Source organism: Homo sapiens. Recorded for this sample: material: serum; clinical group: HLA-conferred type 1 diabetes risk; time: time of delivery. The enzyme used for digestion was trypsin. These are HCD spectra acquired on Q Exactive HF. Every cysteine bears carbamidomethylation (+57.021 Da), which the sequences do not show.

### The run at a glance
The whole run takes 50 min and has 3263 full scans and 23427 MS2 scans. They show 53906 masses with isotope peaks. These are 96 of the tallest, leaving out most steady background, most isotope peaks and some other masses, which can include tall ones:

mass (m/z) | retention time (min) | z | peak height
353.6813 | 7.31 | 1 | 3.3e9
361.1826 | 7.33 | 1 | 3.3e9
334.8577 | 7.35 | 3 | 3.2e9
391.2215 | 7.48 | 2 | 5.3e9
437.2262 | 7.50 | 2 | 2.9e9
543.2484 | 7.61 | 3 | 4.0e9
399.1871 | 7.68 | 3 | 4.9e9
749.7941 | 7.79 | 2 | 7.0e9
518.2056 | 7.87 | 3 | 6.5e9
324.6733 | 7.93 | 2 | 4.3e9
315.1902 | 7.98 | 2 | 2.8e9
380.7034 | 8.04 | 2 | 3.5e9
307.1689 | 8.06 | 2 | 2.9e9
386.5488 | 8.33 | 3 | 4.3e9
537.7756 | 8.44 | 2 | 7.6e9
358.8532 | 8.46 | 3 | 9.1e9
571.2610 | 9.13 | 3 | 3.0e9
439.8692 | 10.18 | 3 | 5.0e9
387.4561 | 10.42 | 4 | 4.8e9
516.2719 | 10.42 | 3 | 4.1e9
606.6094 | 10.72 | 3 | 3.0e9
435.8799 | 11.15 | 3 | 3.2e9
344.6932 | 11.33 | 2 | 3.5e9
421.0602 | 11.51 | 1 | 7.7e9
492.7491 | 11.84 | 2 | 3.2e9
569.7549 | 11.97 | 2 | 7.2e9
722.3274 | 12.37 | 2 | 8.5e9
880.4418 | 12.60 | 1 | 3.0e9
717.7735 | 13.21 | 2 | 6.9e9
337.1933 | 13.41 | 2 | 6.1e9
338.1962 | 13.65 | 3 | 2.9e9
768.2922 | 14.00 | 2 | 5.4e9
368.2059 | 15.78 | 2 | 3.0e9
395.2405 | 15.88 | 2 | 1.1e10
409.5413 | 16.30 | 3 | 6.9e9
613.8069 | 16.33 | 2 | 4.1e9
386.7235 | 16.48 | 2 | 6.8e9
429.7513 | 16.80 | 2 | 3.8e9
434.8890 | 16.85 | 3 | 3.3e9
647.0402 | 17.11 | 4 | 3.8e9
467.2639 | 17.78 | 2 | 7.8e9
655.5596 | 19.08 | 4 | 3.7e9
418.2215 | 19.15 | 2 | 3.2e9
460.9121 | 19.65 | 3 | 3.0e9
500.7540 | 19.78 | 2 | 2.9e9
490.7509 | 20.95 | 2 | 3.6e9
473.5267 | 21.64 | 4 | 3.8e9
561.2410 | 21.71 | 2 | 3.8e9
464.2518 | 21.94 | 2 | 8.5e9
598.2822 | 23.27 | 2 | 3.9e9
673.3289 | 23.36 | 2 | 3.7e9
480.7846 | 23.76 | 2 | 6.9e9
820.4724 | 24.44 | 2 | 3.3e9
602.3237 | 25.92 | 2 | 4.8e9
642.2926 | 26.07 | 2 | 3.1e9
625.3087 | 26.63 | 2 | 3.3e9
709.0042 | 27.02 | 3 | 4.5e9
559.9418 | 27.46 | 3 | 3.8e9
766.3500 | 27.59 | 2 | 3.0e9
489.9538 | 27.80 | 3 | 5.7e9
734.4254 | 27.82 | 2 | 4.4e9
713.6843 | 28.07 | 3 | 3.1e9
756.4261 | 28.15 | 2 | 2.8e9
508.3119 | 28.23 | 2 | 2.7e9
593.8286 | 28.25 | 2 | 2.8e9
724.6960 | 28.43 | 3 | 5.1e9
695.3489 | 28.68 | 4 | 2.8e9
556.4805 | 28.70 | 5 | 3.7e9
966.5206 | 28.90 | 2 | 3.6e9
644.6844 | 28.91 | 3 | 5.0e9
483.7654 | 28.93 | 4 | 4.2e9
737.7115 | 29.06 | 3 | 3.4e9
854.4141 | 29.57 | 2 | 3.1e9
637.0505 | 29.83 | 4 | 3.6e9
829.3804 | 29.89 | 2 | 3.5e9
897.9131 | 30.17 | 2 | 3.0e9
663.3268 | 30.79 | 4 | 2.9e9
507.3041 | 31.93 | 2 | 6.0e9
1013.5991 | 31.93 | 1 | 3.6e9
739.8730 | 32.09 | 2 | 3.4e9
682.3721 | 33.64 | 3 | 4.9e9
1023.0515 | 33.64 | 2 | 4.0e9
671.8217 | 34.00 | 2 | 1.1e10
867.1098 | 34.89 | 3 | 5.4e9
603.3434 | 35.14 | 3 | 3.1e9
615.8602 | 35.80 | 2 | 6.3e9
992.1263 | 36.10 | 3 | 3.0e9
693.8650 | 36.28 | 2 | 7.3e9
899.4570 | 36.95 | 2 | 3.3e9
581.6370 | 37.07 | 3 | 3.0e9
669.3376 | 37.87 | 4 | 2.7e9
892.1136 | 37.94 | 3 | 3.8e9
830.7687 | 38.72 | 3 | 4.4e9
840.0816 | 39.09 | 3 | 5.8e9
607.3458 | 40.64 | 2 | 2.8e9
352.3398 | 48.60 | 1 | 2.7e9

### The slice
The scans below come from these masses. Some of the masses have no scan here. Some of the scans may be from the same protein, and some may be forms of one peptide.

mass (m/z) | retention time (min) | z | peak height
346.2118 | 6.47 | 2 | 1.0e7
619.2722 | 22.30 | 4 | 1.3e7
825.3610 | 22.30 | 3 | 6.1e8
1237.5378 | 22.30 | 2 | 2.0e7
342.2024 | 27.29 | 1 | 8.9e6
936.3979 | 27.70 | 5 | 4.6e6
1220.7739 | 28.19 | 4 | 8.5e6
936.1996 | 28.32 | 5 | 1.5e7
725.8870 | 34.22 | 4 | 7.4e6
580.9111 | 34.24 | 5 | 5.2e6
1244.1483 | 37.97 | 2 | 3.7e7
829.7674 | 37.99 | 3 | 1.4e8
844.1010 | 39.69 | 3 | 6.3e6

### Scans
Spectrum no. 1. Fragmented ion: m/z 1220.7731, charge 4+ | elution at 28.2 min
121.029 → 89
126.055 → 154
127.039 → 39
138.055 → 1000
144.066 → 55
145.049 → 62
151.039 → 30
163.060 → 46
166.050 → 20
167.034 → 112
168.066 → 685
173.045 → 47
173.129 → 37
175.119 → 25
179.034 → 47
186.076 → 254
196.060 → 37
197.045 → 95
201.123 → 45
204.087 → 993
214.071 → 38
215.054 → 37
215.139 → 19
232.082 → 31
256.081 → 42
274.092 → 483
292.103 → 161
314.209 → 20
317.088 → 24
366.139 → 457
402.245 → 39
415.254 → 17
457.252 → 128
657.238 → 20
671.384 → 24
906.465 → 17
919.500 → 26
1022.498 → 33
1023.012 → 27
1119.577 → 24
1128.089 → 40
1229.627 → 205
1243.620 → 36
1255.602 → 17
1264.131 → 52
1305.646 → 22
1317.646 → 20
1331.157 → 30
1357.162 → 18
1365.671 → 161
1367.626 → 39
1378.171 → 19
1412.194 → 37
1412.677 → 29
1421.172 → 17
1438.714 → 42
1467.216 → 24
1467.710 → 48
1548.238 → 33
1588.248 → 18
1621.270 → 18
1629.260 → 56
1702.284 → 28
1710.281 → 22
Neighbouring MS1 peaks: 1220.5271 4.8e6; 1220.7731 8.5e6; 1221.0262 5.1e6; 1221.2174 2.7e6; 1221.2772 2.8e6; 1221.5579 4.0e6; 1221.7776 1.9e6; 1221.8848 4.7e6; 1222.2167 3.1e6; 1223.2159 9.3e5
Proposed peptide: not identified

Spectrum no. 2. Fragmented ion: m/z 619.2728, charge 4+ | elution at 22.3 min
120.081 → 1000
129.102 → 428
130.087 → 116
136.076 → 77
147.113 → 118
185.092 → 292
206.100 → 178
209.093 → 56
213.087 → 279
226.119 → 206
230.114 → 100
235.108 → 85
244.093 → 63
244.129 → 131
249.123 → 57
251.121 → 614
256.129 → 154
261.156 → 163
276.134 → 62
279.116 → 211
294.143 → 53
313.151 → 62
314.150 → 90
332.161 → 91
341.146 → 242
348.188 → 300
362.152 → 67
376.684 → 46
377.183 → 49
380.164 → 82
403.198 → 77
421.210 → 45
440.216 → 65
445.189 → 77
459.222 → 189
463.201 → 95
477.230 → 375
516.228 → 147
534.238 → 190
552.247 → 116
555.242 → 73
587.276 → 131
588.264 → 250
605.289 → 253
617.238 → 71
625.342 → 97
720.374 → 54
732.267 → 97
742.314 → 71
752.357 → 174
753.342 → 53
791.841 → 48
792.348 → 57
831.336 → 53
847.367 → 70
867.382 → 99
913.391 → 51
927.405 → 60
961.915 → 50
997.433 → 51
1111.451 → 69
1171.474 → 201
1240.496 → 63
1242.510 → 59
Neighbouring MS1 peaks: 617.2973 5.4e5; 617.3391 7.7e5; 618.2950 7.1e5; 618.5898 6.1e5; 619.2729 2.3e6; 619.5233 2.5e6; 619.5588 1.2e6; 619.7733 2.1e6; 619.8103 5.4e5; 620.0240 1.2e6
Proposed peptide: MFTTAPDQVDKEDEDFQESNK (prob. 0.99)
What each peak is: {"Imm-F": 120.081, "y1-18": 129.102, "y1-17": 130.087, "y1": 147.113, "internal-PD-28": 185.092, "internal-PD": 213.087, "y4-18^2+": 230.114, "internal-DQ": 244.093, "y2-17": 244.129, "internal-FT": 249.123, "a2": 251.121, "y2": 261.156, "internal-FQ": 276.134, "b2": 279.116, "y5-18^2+": 294.143, "internal-PDQ": 341.146, "y3": 348.188, "b3-18": 362.152, "y6^2+": 376.684, "b3": 380.164, "internal-FTTA": 421.210, "internal-PDQV": 440.216, "y4-18": 459.222, "b4-18": 463.201, "y4": 477.230, "b5-18": 534.238, "b5": 552.247, "internal-PDQVD": 555.242, "y5-18": 587.276, "y5-17": 588.264, "y5": 605.289, "y12^2+": 742.314, "y6": 752.357, "y13^2+": 791.841, "y13^2+ isotope": 792.348, "y14-17^2+": 847.367, "y7": 867.382, "y15^2+": 913.391, "y16^2+": 961.915, "y17^2+": 997.433, "y9": 1111.451, "y10": 1240.496}

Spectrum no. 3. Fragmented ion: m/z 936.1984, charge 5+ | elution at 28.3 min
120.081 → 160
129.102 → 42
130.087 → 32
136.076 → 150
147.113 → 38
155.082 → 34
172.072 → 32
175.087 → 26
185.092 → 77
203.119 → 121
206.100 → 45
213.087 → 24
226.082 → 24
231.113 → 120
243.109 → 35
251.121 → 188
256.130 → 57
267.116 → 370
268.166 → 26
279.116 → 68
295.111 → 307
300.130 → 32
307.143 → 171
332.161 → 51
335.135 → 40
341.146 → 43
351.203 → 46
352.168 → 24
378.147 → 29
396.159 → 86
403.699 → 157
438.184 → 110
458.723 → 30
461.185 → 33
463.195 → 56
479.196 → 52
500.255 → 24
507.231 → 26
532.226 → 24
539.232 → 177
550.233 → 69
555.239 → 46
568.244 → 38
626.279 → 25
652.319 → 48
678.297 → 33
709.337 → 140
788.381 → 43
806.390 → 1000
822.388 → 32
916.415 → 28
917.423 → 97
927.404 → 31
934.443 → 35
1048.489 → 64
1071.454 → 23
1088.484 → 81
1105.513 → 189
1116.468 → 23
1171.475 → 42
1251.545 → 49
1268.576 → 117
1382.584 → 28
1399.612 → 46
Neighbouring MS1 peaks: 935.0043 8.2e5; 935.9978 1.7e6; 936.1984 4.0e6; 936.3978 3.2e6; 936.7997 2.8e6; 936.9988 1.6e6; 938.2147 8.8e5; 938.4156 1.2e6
Proposed peptide: M(+15.99)FTTAPDQVDKEDEDFQESNKMHSMN(+0.98)GFMYGNQPGLTMCK via the M+1 peak (prob. 0.45); else M(+15.99)FTTAPDQVDKEDEDFQESNKMHSMNGFMYGNQPGLTMCK via the M+2 peak (prob. 0.30); else M(+15.99)FTTAPDQVDKEDEDFQESN(+0.98)KMHSMNGFMYGNQPGLTMCK via the M+1 peak (prob. 0.10)
What each peak is, assuming the first: {"Imm-F": 120.081, "y1-18": 129.102, "y1-17": 130.087, "Imm-Y": 136.076, "y1": 147.113, "internal-PG": 155.082, "internal-GN": 172.072, "internal-PD-28": 185.092, "internal-PD": 213.087, "b2-64": 231.113, "internal-NQ": 243.109, "internal-FM-28": 251.121, "a2": 267.116, "internal-PGL": 268.166, "internal-FM": 279.116, "b2": 295.111, "internal-GNQ": 300.130, "y2": 307.143, "b3-64": 332.161, "internal-YGN": 335.135, "internal-PDQ": 341.146, "b3-18": 378.147, "b3": 396.159, "y7^2+": 403.699, "y3": 438.184, "y8-18^2+": 458.723, "internal-YGNQ": 463.195, "b4-18": 479.196, "internal-PGLTM": 500.255, "y4": 539.232, "b5-18": 550.233, "internal-PDQVD": 555.239, "b5": 568.244, "y11-17^2+": 626.279, "y5": 652.319, "y6": 709.337, "y7-18": 788.381, "y7": 806.390, "y8-17": 917.423, "y8": 934.443, "y9": 1048.489, "y10-17": 1088.484, "y10": 1105.513, "y11-17": 1251.545, "y11": 1268.576, "y12-17": 1382.584, "y12": 1399.612}

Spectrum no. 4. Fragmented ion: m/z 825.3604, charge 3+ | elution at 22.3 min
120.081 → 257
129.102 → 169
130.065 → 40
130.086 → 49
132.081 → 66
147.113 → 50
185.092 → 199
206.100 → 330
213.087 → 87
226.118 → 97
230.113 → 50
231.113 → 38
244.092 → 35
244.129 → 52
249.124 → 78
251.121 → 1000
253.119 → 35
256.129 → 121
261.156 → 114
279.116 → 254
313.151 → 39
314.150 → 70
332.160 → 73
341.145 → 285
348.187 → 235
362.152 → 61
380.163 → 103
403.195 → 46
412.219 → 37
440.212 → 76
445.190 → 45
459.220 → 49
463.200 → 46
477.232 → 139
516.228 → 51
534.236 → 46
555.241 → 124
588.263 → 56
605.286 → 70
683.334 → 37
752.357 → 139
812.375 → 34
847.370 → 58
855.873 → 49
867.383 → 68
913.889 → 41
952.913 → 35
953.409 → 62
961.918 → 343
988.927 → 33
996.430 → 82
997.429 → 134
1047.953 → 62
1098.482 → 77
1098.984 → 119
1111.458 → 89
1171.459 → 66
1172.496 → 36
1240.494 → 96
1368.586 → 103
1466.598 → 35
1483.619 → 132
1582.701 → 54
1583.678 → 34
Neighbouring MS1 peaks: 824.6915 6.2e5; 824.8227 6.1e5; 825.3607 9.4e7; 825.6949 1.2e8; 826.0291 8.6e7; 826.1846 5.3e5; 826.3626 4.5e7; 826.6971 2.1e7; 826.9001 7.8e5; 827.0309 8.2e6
The same neutral mass as scan 2, in a different charge state and at about the same time. Recurring here: scan 2's y4, y5, y6, y7, y9, y10, y16^2+ and y17^2+.
Proposed peptide: MFTTAPDQVDKEDEDFQESNK (prob. 0.99)
What each peak is: {"Imm-F": 120.081, "y1-18": 129.102, "y1-17": 130.086, "y1": 147.113, "internal-PD-28": 185.092, "internal-PD": 213.087, "y4-18^2+": 230.113, "internal-FT-18": 231.113, "internal-DQ": 244.092, "y2-17": 244.129, "internal-FT": 249.124, "a2": 251.121, "y2": 261.156, "b2": 279.116, "internal-PDQ": 341.145, "y3": 348.187, "b3-18": 362.152, "b3": 380.163, "internal-PDQV": 440.212, "y4-18": 459.220, "b4-18": 463.200, "y4": 477.232, "b5-18": 534.236, "internal-PDQVD": 555.241, "y5-17": 588.263, "y5": 605.286, "internal-PDQVDK": 683.334, "y6": 752.357, "y14-17^2+": 847.370, "y14^2+": 855.873, "y7": 867.383, "y16-18^2+": 952.913, "y16-17^2+": 953.409, "y16^2+": 961.918, "y17-17^2+": 988.927, "y8": 996.430, "y17^2+": 997.429, "y18^2+": 1047.953, "y19^2+": 1098.482, "y19^2+ isotope": 1098.984, "y9": 1111.458, "y10": 1240.494, "y11": 1368.586, "y12-17": 1466.598, "y12": 1483.619, "y13": 1582.701}

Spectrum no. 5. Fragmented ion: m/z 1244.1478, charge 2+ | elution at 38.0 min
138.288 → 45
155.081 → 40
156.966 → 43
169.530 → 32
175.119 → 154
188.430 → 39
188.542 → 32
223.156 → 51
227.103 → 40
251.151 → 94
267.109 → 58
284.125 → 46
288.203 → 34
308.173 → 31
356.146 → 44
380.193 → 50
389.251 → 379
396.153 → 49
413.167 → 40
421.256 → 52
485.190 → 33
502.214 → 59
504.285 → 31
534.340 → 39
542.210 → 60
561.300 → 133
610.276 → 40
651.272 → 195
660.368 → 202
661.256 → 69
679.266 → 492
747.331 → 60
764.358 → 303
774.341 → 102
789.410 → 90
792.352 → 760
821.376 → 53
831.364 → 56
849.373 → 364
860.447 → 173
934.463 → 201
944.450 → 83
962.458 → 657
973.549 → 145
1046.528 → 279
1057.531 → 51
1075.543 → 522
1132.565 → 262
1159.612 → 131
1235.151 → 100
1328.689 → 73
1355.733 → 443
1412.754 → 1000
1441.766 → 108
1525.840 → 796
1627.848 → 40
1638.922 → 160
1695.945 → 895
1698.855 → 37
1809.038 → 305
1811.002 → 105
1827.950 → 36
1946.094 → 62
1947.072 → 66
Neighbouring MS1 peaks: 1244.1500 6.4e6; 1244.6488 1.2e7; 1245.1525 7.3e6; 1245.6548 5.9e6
Proposed peptide: GPEEEHLGILGPVIWAEVGDTIR (prob. 0.99)
What each peak is: {"b2": 155.081, "y1": 175.119, "internal-HL-28": 223.156, "internal-PE": 227.103, "internal-HL": 251.151, "internal-EH": 267.109, "b3": 284.125, "y2": 288.203, "internal-HLG": 308.173, "internal-PEE": 356.146, "internal-EHL": 380.193, "y3": 389.251, "internal-EEH": 396.153, "b4": 413.167, "internal-HLGI": 421.256, "internal-PEEE": 485.190, "b5": 542.210, "y5": 561.300, "a6": 651.272, "y6": 660.368, "b6-18": 661.256, "b6": 679.266, "a7": 764.358, "b7-18": 774.341, "y7": 789.410, "b7": 792.352, "a8": 821.376, "b8-18": 831.364, "b8": 849.373, "y8": 860.447, "a9": 934.463, "b9-18": 944.450, "b9": 962.458, "y18^2+": 973.549, "y9": 1046.528, "b10-18": 1057.531, "b10": 1075.543, "b11": 1132.565, "y10": 1159.612, "precursor-18^2+": 1235.151, "b13": 1328.689, "y12": 1355.733, "y13": 1412.754, "b14": 1441.766, "y14": 1525.840, "b15": 1627.848, "y15": 1638.922, "y16": 1695.945, "y17": 1809.038, "y18": 1946.094}

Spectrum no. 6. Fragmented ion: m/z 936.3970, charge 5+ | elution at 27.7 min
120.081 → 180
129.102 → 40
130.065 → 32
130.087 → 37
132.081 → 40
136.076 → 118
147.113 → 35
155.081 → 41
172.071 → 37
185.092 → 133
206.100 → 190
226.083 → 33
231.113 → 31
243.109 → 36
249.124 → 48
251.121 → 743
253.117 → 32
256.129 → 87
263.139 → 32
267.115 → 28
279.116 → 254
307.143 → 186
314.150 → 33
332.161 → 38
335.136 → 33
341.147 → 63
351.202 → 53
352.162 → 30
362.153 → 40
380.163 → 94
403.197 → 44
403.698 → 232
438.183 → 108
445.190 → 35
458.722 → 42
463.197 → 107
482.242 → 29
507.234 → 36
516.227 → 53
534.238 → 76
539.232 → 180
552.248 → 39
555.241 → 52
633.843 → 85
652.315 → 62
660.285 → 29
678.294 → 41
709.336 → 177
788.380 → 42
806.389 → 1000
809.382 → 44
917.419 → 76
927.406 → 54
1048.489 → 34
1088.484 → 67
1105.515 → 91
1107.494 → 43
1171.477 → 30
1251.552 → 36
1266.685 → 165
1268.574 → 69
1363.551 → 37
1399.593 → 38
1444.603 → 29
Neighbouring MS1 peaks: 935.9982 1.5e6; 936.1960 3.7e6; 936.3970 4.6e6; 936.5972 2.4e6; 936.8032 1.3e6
Proposed peptide: MFTTAPDQVDKEDEDFQESNKM(+15.99)HSMN(+0.98)GFMYGNQPGLTMCK via the M+2 peak (prob. 0.55); else MFTTAPDQ(+0.98)VDKEDEDFQESNKM(+15.99)HSMNGFMYGNQPGLTMCK via the M+2 peak (prob. 0.15); else MFTTAPDQVDKEDEDFQESN(+0.98)KM(+15.99)HSMNGFMYGNQPGLTMCK via the M+2 peak (prob. 0.10)
What each peak is, assuming the first: {"Imm-F": 120.081, "y1-18": 129.102, "y1-17": 130.087, "Imm-Y": 136.076, "y1": 147.113, "internal-PG": 155.081, "internal-GN": 172.071, "internal-FT-18": 231.113, "internal-NQ": 243.109, "internal-FT": 249.124, "a2": 251.121, "b2": 279.116, "y2": 307.143, "internal-YGN": 335.136, "internal-PDQ": 341.147, "b3-18": 362.153, "b3": 380.163, "y7^2+": 403.698, "y3": 438.183, "y8-18^2+": 458.722, "b4-18": 463.197, "b5-18": 534.238, "y4": 539.232, "b5": 552.248, "internal-PDQVD": 555.241, "y5": 652.315, "internal-PGLTMC": 660.285, "y6": 709.336, "y7-18": 788.380, "y7": 806.389, "y8-17": 917.419, "y9": 1048.489, "y10": 1105.515, "y11-17": 1251.552, "y11": 1268.574}

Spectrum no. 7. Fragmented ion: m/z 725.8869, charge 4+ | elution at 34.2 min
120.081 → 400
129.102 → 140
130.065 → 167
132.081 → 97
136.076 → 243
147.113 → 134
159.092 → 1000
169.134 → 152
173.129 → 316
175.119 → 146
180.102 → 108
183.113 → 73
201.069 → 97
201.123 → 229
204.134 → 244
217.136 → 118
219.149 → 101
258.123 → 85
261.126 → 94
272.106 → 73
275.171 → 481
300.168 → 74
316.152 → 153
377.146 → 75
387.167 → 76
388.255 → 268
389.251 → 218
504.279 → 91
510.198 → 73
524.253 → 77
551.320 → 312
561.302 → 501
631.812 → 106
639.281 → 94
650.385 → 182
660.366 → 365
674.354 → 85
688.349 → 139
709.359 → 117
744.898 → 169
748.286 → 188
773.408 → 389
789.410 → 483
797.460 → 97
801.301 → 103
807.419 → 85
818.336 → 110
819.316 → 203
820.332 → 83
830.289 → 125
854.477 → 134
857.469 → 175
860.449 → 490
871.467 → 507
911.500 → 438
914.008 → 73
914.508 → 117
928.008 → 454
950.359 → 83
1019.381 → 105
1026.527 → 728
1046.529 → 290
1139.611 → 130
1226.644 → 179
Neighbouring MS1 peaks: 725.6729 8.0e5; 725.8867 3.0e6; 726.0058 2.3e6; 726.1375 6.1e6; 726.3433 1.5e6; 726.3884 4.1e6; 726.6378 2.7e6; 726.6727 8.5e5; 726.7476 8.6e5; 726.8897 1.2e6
Compared with scan 5, the neutral mass is about 413.24 Da heavier. Recurring here: scan 5's y1, y3, y5, y6, y7, y8 and y9.
Proposed peptide: KERGPEEEHLGILGPVIWAEVGDTIR (prob. 0.99)
What each peak is: {"Imm-W": 159.092, "y1": 175.119, "internal-WAE": 387.167, "y3": 389.251, "y4": 504.279, "y5": 561.302, "b11^2+": 631.812, "y6": 660.366, "b12^2+": 688.349, "b13^2+": 744.898, "b14^2+": 773.408, "y7": 789.410, "y8": 860.449, "b16^2+": 871.467, "b17^2+": 928.008, "y9": 1046.529}

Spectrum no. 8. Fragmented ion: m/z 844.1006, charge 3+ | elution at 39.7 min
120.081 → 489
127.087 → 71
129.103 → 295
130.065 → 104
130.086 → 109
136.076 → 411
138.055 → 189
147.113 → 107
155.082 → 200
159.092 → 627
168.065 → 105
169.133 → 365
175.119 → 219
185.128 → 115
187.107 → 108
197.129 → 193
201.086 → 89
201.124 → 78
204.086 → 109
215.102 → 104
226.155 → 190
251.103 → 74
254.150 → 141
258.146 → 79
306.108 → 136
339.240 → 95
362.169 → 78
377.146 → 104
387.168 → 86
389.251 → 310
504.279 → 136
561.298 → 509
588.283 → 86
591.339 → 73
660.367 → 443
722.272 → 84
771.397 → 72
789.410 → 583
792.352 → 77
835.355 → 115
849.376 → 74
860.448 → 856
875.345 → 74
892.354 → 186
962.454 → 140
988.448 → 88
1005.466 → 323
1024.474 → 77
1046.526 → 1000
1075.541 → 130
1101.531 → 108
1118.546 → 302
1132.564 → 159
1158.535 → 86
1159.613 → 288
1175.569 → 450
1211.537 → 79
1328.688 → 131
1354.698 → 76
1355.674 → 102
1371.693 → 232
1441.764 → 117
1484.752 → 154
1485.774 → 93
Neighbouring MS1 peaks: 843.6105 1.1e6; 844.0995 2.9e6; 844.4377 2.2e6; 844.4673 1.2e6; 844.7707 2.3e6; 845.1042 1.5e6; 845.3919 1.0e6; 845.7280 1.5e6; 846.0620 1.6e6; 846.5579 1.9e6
Proposed peptide: unassigned

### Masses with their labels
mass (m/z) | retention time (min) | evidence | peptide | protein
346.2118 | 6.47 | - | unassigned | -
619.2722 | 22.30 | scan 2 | MFTTAPDQVDKEDEDFQESNK | CP
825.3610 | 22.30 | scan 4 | MFTTAPDQVDKEDEDFQESNK | CP
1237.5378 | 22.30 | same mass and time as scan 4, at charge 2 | MFTTAPDQVDKEDEDFQESNK | CP
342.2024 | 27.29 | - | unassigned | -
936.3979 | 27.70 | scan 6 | MFTTAPDQVDKEDEDFQESNKM(+15.99)HSMN(+0.98)GFMYGNQPGLTMCK via the M+2 peak (uncertain) | CP
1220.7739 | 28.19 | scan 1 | unassigned | -
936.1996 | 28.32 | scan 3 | M(+15.99)FTTAPDQVDKEDEDFQESNKMHSMN(+0.98)GFMYGNQPGLTMCK via the M+1 peak (uncertain) | CP
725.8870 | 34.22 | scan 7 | KERGPEEEHLGILGPVIWAEVGDTIR | CP
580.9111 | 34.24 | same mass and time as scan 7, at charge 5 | KERGPEEEHLGILGPVIWAEVGDTIR | CP
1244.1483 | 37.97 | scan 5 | GPEEEHLGILGPVIWAEVGDTIR | CP
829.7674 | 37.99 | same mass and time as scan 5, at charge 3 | GPEEEHLGILGPVIWAEVGDTIR | CP
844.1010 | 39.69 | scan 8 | unassigned | -

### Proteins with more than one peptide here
- Scans 2, 3, 4, 5, 6 and 7: 4 peptides of Ceruloplasmin (CP, P00450). These scans cover residues 437-462 and 599-638 of its 1065 residues.